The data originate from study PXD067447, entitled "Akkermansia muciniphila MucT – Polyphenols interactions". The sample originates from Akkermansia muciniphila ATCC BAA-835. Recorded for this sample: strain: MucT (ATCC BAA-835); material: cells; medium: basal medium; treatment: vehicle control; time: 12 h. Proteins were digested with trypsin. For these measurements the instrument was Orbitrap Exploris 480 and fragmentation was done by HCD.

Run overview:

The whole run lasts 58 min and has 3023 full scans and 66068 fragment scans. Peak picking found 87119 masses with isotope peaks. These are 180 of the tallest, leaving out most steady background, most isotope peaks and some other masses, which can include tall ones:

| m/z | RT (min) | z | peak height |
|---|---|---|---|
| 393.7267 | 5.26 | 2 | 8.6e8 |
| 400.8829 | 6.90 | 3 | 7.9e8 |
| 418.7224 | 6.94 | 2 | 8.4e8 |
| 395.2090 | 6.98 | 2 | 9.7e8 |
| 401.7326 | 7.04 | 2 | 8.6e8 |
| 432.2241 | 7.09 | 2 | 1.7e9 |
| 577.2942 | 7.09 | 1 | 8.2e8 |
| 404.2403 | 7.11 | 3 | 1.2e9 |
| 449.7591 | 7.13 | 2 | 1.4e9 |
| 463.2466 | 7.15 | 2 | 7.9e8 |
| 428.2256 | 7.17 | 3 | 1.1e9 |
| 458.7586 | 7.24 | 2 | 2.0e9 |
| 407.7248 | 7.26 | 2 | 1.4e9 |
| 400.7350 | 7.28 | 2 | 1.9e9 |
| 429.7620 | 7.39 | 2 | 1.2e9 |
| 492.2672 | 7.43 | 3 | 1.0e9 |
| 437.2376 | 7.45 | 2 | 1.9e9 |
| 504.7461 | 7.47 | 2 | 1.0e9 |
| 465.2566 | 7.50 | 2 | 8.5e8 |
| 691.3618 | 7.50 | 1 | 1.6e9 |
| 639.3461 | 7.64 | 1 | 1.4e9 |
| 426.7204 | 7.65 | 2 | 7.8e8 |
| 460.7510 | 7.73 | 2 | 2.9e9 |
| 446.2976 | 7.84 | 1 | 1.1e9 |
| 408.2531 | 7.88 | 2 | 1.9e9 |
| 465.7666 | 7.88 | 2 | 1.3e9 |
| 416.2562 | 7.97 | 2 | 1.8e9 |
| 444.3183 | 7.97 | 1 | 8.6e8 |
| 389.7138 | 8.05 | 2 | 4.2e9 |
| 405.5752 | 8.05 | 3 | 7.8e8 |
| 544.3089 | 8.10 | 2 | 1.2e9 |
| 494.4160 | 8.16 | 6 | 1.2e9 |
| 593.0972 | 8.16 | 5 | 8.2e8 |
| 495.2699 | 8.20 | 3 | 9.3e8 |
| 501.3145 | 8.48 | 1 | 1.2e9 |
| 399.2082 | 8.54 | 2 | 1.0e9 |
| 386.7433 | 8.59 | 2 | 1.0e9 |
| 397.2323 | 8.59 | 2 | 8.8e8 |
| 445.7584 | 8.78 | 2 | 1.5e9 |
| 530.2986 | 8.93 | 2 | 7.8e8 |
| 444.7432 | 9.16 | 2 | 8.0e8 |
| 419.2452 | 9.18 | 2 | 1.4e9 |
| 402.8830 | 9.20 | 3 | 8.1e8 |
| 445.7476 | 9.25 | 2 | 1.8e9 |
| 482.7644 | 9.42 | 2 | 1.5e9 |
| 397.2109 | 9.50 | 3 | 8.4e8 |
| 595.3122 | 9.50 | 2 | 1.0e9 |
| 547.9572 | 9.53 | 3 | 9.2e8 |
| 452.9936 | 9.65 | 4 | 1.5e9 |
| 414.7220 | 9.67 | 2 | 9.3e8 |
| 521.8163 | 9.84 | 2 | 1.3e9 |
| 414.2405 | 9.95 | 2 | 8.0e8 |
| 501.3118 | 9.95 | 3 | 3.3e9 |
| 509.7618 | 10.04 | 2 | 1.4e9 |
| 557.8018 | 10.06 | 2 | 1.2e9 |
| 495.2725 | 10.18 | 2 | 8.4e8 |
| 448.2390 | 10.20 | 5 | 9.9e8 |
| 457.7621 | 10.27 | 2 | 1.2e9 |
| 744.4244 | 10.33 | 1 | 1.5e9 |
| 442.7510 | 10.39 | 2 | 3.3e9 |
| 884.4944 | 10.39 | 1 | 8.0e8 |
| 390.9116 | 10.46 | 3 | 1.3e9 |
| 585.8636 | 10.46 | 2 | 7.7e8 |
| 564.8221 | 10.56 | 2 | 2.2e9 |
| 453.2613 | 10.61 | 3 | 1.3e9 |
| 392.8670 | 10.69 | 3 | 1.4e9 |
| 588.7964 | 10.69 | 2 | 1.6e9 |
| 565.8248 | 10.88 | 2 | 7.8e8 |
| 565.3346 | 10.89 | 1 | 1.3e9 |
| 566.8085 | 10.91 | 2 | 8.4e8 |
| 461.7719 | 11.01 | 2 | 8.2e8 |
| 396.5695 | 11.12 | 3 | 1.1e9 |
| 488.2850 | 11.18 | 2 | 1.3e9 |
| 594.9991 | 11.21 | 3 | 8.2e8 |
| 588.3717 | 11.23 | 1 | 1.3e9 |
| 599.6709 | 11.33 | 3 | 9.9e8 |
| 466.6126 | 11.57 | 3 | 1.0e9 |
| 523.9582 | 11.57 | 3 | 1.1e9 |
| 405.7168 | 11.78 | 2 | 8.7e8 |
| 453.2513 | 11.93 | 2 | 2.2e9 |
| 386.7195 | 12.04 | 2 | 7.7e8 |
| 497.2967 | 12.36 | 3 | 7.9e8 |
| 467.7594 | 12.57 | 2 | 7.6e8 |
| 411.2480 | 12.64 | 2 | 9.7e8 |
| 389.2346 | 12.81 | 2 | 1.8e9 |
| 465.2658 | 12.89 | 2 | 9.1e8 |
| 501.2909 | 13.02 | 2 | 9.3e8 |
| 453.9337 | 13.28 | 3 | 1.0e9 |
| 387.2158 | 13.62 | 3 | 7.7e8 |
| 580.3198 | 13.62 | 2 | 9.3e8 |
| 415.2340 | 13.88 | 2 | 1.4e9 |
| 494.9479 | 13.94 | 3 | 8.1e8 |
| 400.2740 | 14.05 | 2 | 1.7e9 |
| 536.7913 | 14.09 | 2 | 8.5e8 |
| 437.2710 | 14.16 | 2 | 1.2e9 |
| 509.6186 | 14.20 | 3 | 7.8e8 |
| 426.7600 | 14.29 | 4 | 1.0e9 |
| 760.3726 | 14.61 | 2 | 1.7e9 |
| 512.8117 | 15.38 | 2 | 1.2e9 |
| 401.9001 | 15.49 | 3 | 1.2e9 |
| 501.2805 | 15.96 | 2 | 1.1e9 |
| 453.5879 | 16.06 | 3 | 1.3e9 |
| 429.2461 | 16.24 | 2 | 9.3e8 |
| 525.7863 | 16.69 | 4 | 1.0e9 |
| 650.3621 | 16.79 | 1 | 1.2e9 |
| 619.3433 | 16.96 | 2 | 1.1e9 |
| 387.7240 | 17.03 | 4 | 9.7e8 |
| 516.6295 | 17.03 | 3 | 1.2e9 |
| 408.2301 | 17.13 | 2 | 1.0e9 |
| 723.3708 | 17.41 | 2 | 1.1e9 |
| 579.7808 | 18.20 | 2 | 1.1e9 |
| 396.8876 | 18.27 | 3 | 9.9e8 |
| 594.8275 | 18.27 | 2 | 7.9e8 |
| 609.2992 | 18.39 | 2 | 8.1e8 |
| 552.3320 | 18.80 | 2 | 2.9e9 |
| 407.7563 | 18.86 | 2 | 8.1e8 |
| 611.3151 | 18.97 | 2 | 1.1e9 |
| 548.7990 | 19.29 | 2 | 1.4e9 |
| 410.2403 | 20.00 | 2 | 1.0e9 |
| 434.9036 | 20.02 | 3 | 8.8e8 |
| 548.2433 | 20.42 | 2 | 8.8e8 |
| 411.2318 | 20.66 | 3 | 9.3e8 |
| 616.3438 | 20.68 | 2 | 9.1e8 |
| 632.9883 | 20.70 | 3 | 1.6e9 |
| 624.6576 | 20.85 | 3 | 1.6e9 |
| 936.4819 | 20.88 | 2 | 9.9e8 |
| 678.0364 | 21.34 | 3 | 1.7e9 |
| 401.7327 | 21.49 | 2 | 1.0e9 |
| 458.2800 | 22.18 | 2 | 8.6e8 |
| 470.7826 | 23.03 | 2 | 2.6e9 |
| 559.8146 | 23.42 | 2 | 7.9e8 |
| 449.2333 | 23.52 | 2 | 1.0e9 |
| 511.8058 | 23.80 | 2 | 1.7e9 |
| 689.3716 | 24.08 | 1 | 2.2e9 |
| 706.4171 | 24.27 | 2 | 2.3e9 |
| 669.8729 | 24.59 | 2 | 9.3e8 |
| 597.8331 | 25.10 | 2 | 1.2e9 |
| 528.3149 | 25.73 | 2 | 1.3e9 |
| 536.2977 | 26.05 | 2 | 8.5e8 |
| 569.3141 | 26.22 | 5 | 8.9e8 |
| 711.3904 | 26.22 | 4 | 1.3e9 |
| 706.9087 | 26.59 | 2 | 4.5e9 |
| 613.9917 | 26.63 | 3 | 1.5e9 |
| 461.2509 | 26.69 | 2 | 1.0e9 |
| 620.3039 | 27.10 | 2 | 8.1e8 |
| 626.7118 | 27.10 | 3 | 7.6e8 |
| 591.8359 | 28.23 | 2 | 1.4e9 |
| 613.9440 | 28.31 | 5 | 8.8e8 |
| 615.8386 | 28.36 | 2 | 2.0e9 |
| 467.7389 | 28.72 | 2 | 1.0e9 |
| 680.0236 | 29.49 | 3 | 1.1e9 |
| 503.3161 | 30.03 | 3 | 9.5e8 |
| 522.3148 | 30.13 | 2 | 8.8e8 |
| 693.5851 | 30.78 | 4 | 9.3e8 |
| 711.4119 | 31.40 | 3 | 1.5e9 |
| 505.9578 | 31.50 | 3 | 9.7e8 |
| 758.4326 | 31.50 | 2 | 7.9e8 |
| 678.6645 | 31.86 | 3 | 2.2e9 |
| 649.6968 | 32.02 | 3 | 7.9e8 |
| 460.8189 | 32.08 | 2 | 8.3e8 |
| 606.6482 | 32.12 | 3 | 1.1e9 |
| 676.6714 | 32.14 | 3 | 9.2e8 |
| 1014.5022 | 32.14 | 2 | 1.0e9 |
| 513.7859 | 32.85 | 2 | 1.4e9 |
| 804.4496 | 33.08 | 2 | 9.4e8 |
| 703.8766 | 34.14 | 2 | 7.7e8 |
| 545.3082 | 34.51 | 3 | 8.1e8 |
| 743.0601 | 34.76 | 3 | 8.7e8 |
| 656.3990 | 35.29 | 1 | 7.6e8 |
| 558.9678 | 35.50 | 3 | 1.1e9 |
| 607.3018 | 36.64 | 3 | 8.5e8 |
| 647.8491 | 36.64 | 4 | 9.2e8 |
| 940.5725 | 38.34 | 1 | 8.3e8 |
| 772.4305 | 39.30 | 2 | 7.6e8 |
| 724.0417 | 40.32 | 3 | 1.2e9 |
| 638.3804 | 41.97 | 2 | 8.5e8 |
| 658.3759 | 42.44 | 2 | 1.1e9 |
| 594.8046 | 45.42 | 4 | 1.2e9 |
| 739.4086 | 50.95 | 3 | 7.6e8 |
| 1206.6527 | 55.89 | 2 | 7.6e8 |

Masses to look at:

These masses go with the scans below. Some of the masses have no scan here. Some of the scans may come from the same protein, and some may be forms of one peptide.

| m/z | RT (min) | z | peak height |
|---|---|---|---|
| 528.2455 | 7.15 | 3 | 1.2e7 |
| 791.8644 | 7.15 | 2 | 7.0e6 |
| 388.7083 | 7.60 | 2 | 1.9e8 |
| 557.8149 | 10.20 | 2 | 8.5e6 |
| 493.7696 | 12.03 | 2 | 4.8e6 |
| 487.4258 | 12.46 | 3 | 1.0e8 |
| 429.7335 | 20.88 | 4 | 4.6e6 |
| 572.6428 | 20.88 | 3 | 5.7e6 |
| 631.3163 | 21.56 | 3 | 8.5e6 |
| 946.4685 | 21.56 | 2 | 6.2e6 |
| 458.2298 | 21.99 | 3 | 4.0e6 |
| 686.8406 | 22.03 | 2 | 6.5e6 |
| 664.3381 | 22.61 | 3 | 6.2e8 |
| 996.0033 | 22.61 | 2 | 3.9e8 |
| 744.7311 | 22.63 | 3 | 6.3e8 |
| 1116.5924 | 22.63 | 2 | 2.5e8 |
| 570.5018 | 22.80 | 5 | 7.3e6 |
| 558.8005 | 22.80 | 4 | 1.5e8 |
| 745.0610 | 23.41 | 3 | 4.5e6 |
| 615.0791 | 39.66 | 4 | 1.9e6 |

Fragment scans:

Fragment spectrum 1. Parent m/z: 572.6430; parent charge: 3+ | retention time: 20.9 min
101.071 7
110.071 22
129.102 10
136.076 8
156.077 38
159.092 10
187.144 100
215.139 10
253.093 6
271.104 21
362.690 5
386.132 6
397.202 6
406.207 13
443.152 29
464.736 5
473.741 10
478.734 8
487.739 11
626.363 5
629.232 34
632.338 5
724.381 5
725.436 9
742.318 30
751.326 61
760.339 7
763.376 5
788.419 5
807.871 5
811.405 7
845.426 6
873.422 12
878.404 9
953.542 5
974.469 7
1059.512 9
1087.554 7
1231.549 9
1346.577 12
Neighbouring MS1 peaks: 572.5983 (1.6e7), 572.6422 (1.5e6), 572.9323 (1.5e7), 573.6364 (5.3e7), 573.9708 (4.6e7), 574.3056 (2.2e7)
Annotation: {"y5": 632.338, "y6": 763.376, "y7": 878.404, "b5": 626.363, "b6": 725.436, "b8": 953.542, "y1-H2O": 129.102, "y8-NH3": 974.469, "y8-NH3++": 487.739}
Best candidate: IIRENVLDMEEARK 0.90
Probable second peptide in the scan: TISERHSYLWGDDH [z=3] - y1 156.077, b2 215.139, y2 271.104, y3 386.132, y4 443.152, y5 629.232, y6 742.318, b7 811.405, b9 1087.554

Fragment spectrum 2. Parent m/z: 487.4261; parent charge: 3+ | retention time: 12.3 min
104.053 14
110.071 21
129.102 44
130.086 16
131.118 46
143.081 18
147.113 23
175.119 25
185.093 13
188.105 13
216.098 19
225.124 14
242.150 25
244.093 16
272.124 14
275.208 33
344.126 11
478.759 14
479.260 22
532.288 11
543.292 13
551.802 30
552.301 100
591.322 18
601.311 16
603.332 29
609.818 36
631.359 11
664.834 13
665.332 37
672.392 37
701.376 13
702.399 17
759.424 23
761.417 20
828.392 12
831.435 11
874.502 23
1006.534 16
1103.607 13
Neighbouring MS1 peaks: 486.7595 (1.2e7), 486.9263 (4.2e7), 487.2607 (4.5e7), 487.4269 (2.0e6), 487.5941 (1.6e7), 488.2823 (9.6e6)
Annotation: nothing assigned
Best candidate: unassigned

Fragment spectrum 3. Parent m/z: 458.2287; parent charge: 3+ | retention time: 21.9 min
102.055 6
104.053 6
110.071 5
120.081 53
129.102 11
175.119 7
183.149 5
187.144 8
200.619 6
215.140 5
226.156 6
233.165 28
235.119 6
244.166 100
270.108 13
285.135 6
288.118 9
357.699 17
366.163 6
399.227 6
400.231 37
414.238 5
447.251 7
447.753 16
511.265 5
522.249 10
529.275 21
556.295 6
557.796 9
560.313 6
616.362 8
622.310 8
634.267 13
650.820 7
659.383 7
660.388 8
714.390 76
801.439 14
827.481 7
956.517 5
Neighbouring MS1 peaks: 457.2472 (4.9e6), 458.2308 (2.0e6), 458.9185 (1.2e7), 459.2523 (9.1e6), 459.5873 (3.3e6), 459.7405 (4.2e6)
Annotation: {"y1": 175.119, "y4": 400.231, "y4++": 200.619, "y5": 529.275, "b5": 634.267, "b6++": 366.163, "y5-H2O": 511.265, "imm E": 102.055, "imm M": 104.053}
Best candidate: MKMENPLEPAGR 0.90

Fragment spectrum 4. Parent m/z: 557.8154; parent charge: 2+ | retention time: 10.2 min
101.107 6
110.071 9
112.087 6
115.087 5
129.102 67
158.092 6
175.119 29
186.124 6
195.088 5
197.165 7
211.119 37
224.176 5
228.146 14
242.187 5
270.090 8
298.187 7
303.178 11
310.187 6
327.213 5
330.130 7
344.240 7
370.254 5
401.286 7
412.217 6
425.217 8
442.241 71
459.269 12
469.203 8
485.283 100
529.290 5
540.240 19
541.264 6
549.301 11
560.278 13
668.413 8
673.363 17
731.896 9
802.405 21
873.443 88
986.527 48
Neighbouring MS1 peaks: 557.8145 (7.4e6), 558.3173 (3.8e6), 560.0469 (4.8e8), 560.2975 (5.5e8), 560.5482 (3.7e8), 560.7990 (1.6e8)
Annotation: {"y1": 175.119, "y2": 303.178, "y4": 560.278, "y5": 673.363, "y6": 802.405, "y7": 873.443, "y8": 986.527, "b2": 242.187, "y1-NH3": 158.092, "b2-H2O": 224.176, "a1": 101.107, "prec-NH3++": 549.301, "imm R-NH3": 112.087}
Best candidate: KLAEIQEQR 0.99

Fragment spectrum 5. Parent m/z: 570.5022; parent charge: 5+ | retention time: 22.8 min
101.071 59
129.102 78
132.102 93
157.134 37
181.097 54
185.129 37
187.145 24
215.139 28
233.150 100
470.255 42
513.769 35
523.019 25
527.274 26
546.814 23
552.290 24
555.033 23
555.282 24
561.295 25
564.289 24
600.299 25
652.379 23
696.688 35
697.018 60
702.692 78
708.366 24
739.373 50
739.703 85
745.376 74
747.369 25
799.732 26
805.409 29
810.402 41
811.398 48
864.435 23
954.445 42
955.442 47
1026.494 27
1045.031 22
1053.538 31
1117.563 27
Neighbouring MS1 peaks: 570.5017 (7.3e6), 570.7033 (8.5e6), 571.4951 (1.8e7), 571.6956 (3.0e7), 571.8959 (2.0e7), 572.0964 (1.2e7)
Annotation: {"y1": 132.102, "y2": 233.150, "b19++": 1053.538, "b19+++": 702.692, "b20++": 1117.563, "b20+++": 745.376, "y2-H2O": 215.139, "b19-NH3++": 1045.031, "a1": 101.071}
Best candidate: QQMTKLKVYAGASHPHEAQQPTAITL 0.60; else something else 0.40

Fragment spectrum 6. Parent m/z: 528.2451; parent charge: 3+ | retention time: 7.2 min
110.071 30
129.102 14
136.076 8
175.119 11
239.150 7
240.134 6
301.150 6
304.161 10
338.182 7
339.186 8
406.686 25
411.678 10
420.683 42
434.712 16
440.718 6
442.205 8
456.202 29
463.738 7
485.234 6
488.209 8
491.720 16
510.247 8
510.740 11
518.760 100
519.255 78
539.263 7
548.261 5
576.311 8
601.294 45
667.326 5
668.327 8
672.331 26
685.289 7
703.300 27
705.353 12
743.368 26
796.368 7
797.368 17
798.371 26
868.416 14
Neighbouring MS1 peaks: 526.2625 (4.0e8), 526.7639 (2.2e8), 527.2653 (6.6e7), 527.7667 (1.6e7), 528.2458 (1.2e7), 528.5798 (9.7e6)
Annotation: {"y1": 175.119, "y2": 304.161, "y5": 601.294, "y5++": 301.150, "y6": 672.331, "y7": 743.368, "y8++": 440.718, "y11++": 548.261, "b4": 488.209, "b7": 703.300, "b8++": 420.683, "b9++": 456.202, "b10++": 491.720, "b7-H2O": 685.289, "b8-H2O++": 411.678, "internal AAP": 240.134, "imm H": 110.071}
Best candidate: SREDAGSHAAPAEER 0.99

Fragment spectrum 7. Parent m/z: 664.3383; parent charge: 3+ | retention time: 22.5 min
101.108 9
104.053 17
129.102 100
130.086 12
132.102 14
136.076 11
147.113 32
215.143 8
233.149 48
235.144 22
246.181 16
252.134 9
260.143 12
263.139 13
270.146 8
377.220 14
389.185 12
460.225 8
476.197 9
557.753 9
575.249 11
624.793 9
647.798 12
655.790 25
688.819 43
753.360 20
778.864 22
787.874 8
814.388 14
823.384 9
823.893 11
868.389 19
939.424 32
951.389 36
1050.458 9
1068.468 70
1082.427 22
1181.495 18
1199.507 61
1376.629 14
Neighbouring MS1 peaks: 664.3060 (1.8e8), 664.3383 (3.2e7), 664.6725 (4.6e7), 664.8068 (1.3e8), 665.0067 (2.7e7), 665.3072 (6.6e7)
Annotation: {"y1": 132.102, "y2": 233.149, "b2": 263.139, "b12++": 624.793, "b13": 1376.629, "b13++": 688.819, "b15++": 787.874, "b16++": 823.384, "b15-H2O++": 778.864, "b16-H2O++": 814.388, "a2": 235.144, "internal PTA-H2O": 252.134, "internal PTA": 270.146, "imm Y": 136.076, "b16++ isotope": 823.893}
Best candidate: VYAGASHPHEAQQPTAITL 0.90
Probable second peptide in the scan: KMEADFNDMVK [z=2] - y1 147.113, y2 246.181, b2 260.143, y3 377.220, b3 389.185, b4 460.225, b5 575.249, y6 753.360, y7 868.389, y8 939.424, b8 951.389, y9 1068.468, b9 1082.427, b10 1181.495, y10 1199.507

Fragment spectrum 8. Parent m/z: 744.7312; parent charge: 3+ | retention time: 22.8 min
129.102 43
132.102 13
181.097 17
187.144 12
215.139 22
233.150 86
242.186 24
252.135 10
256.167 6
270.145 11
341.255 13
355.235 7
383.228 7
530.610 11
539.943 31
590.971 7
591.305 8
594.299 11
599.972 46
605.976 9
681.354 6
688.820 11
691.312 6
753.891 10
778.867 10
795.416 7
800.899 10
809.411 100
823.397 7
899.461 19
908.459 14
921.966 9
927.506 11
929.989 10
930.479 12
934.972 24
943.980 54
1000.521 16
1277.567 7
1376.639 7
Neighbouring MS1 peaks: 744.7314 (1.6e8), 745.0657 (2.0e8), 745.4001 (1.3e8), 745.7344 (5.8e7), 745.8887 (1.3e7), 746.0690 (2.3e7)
Against scan 7, the neutral mass is about 241.18 Da heavier. Recurring here: scan 7's y1 and y2. Shifted by that mass, divided by the ion's charge: that scan's b13++ to 809.411 (b15++ here), b15++ to 908.459 (b17++ here), b16++ to 943.980 (b18++ here).
Annotation: {"y1": 132.102, "y2": 233.150, "b2": 242.186, "b3": 341.255, "b9": 927.506, "b13++": 681.354, "b15++": 809.411, "b17++": 908.459, "b18++": 943.980, "b19++": 1000.521, "y2-H2O": 215.139, "b17-H2O++": 899.461, "b18-H2O++": 934.972, "internal PTA-H2O": 252.135, "internal PTA": 270.145, "internal PTAI": 383.228, "internal PHEAQQ": 691.312}
Best candidate: LKVYAGASHPHEAQQPTAITL 0.99

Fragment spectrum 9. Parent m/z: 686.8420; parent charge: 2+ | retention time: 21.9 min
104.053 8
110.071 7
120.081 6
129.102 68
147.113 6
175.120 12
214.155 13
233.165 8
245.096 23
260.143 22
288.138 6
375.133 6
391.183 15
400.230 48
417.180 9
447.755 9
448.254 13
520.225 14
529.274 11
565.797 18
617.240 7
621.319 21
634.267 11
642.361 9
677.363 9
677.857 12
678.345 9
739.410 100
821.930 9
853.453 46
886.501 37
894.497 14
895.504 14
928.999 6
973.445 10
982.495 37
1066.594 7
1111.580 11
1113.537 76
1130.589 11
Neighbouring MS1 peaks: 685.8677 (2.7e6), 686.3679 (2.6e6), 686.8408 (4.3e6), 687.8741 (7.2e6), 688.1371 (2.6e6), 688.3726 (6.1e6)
Same neutral mass as scan 3, in a different charge state and at about the same time. The peaks in common include that scan's b5, y1, y4 and y5.
Annotation: {"y1": 175.120, "y4": 400.230, "y5": 529.274, "y6": 642.361, "y7": 739.410, "y8": 853.453, "y9": 982.495, "y10": 1113.537, "y11++": 621.319, "b2": 260.143, "b3": 391.183, "b4": 520.225, "b5": 634.267, "b8": 973.445, "b5-NH3": 617.240, "internal MEN": 375.133, "imm M": 104.053}
Best candidate: MKMENPLEPAGR 0.99

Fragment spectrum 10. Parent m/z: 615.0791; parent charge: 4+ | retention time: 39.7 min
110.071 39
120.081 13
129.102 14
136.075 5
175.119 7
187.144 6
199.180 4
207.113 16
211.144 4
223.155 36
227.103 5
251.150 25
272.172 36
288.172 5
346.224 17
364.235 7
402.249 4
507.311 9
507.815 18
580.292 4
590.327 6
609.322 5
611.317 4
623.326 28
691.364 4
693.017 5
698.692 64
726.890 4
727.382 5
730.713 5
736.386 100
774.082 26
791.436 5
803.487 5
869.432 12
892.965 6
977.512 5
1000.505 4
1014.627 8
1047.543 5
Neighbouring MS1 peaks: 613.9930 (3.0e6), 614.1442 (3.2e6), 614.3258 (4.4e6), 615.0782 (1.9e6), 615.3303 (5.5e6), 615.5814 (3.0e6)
Annotation: {"y1": 175.119, "y2": 272.172, "y4++": 288.172, "y15+++": 623.326, "y17++": 1047.543, "y17+++": 698.692, "y18+++": 736.386, "y19+++": 774.082, "b2": 251.150, "b3": 364.235, "b5": 590.327, "y14-NH3++": 869.432, "b3-H2O": 346.224, "a2": 223.155, "internal LP": 211.144, "internal PE": 227.103, "imm H": 110.071, "imm F": 120.081}
Best candidate: HILPEIPFREVMGFSERFPR 0.90

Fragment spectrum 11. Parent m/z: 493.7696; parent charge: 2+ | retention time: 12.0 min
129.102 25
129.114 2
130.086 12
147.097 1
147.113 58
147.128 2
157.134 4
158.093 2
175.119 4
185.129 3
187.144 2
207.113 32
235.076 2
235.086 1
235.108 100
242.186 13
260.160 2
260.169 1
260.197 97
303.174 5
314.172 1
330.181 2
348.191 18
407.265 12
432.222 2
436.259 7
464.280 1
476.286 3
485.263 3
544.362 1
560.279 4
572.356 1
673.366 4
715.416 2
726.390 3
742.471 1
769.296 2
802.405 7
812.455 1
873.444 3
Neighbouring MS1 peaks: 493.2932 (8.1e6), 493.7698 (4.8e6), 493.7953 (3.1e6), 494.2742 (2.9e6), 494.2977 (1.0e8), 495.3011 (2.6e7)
Relative to scan 4, the neutral mass is about 128.09 Da lighter. The peaks in common include scan 4's y1, y4, y5, y6 and y7.
Annotation: {"y1": 175.119, "y3": 432.222, "y4": 560.279, "y5": 673.366, "y6": 802.405, "y7": 873.444, "b2": 185.129, "b3": 314.172, "y1-NH3": 158.093, "a2": 157.134, "imm R": 129.114}
Best candidate: LAEIQEQR 0.90

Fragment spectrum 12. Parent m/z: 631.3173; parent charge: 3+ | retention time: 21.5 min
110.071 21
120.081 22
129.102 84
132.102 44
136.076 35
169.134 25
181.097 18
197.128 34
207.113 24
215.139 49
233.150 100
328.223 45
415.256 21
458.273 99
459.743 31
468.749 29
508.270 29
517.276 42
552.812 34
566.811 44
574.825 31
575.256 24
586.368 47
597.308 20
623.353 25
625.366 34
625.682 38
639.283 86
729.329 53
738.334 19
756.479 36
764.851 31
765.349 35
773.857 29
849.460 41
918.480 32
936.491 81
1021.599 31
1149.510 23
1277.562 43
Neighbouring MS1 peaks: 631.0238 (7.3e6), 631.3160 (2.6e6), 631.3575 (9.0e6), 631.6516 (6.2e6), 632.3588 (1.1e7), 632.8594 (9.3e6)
Relative to scan 7, the neutral mass is about 99.06 Da lighter. Recurring here: scan 7's y1 and y2. Shifted by that mass, divided by the ion's charge: scan 7's b12++ to 575.256 (b11++ here), b13 to 1277.562 (b12 here), b13++ to 639.283 (b12++ here), b15++ to 738.334 (b14++ here), b16++ to 773.857 (b15++ here).
Annotation: {"y1": 132.102, "y2": 233.150, "b11": 1149.510, "b11++": 575.256, "b12": 1277.562, "b12++": 639.283, "b14++": 738.334, "b15++": 773.857, "y2-H2O": 215.139, "y3-H2O": 328.223, "b14-H2O++": 729.329, "b15-H2O++": 764.851, "b15-NH3++": 765.349, "a2": 207.113, "imm H": 110.071, "imm Y": 136.076}
Best candidate: YAGASHPHEAQQPTAITL 0.90

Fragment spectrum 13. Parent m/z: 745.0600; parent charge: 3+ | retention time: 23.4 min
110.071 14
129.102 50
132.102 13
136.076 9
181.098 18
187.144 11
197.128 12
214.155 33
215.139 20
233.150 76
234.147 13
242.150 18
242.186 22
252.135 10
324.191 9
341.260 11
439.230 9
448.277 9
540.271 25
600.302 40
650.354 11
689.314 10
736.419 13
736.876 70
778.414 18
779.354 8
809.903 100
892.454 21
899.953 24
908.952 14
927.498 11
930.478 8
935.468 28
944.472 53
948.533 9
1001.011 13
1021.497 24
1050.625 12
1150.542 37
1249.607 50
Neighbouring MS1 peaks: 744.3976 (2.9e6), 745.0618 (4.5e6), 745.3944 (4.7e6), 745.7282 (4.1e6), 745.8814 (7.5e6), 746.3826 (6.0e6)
Annotation: {"y1": 132.102, "y2": 233.150, "b2": 242.186, "b9": 927.498, "b15++": 809.903, "b17++": 908.952, "b18++": 944.472, "b19++": 1001.011, "y2-H2O": 215.139, "b17-H2O++": 899.953, "b18-H2O++": 935.468, "imm H": 110.071, "imm Y": 136.076}
Best candidate: LKVYAGASHPHEAQQ[Deamidated]PTAITL 0.50; else LKVYAGASHPHEAQ[Deamidated]QPTAITL 0.35; else something else 0.15

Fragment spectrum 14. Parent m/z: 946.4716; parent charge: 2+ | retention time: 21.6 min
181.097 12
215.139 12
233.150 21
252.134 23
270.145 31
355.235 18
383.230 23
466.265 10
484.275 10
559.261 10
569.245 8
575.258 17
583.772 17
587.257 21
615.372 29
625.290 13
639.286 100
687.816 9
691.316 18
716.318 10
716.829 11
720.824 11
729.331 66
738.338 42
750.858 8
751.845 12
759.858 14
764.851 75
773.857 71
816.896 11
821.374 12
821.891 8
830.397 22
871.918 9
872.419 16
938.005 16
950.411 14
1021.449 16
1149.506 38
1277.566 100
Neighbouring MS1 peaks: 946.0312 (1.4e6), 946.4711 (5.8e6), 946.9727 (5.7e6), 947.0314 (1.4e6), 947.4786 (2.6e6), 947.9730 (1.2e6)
Same neutral mass as scan 12, at another charge and at about the same time. Recurring here: scan 12's b11, b11++, b12, b12++, b14++, b15++ and y2.
Annotation: {"y2": 233.150, "y6": 615.372, "b6": 587.257, "b8": 821.374, "b9": 950.411, "b10": 1021.449, "b11": 1149.506, "b11++": 575.258, "b12": 1277.566, "b12++": 639.286, "b13++": 687.816, "b14++": 738.338, "b15++": 773.857, "b16++": 830.397, "y2-H2O": 215.139, "b6-H2O": 569.245, "b14-H2O++": 729.331, "b15-H2O++": 764.851, "b16-NH3++": 821.891, "b17-H2O++": 871.918, "a6": 559.261, "internal PTA-H2O": 252.134, "internal PTA": 270.145, "internal PTAI": 383.230, "internal PTAIT": 484.275, "internal PHEAQQ": 691.316, "b17-H2O++ isotope": 872.419}
Best candidate: YAGASHPHEAQQPTAITL 0.99

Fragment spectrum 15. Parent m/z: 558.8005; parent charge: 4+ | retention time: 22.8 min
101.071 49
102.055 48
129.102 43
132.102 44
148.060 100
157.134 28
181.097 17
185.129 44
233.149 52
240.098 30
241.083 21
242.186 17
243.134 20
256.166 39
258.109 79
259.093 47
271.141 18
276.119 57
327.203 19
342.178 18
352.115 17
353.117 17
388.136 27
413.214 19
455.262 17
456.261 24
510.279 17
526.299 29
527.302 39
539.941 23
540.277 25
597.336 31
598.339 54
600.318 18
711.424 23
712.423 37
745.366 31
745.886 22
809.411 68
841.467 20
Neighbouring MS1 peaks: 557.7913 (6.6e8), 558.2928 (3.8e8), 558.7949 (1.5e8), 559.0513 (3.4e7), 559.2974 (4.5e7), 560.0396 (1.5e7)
The same neutral mass as scan 8, at another charge and at about the same time. Shared peaks include that scan's b2, b15++, y1 and y2.
Annotation: {"y1": 132.102, "y2": 233.149, "b2": 242.186, "b15++": 809.411, "b15+++": 539.941, "imm Q": 101.071, "imm E": 102.055, "b15+++ isotope": 540.277}
Best candidate: LKVYAGASHPHEAQQPTAITL 0.90
Probable second peptide in the scan: LAAAQAALEQE [z=2] - y1 148.060, b2 185.129, b3 256.166, y2 276.119, b4 327.203, b5 455.262, b6 526.299, b7 597.336

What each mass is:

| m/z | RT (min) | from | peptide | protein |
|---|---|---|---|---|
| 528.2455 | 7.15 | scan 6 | SREDAGSHAAPAEER | Uncharacterized protein (B2UMY2) |
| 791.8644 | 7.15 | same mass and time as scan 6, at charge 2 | SREDAGSHAAPAEER | Uncharacterized protein (B2UMY2) |
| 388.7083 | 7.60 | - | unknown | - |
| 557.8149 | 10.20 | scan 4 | KLAEIQEQR | Uncharacterized protein (B2UMY2) |
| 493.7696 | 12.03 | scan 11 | LAEIQEQR | Uncharacterized protein (B2UMY2) |
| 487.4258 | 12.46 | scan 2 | unknown | - |
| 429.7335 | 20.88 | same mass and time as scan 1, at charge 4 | IIRENVLDMEEARK | proA |
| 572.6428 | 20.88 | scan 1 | IIRENVLDMEEARK | proA |
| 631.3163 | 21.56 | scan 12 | YAGASHPHEAQQPTAITL | rplM |
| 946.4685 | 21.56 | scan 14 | YAGASHPHEAQQPTAITL | rplM |
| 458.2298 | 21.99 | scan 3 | MKMENPLEPAGR | proA |
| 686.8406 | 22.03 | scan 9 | MKMENPLEPAGR | proA |
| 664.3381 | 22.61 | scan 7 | VYAGASHPHEAQQPTAITL | rplM |
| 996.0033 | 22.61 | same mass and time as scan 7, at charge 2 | VYAGASHPHEAQQPTAITL | rplM |
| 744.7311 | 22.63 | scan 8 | LKVYAGASHPHEAQQPTAITL | rplM |
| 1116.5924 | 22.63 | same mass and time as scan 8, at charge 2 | LKVYAGASHPHEAQQPTAITL | rplM |
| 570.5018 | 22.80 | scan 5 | QQMTKLKVYAGASHPHEAQQPTAITL (uncertain) | rplM, if the peptide is right |
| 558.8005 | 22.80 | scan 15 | LKVYAGASHPHEAQQPTAITL | rplM |
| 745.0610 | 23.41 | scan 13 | LKVYAGASHPHEAQQ[Deamidated]PTAITL (site uncertain) | rplM |
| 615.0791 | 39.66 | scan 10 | HILPEIPFREVMGFSERFPR | phosphoglycolate phosphatase (B2ULX9) |

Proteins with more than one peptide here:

- Scans 1, 3 and 9: 2 peptides of Gamma-glutamyl phosphate reductase (proA, B2UNZ6). These scans cover residues 1-12 and 47-60 of its 429 residues.
- Scans 4, 6 and 11: 3 peptides of Uncharacterized protein (Amuc_0349, B2UMY2). These scans cover residues 197-205 and 222-236 of its 265 residues.
- Scans 7, 8, 12, 13, 14 and 15: 3 peptides of Large ribosomal subunit protein uL13 (rplM, B2URH4). These scans cover residues 122-142 of its 142 residues. Scan 5 may belong here too.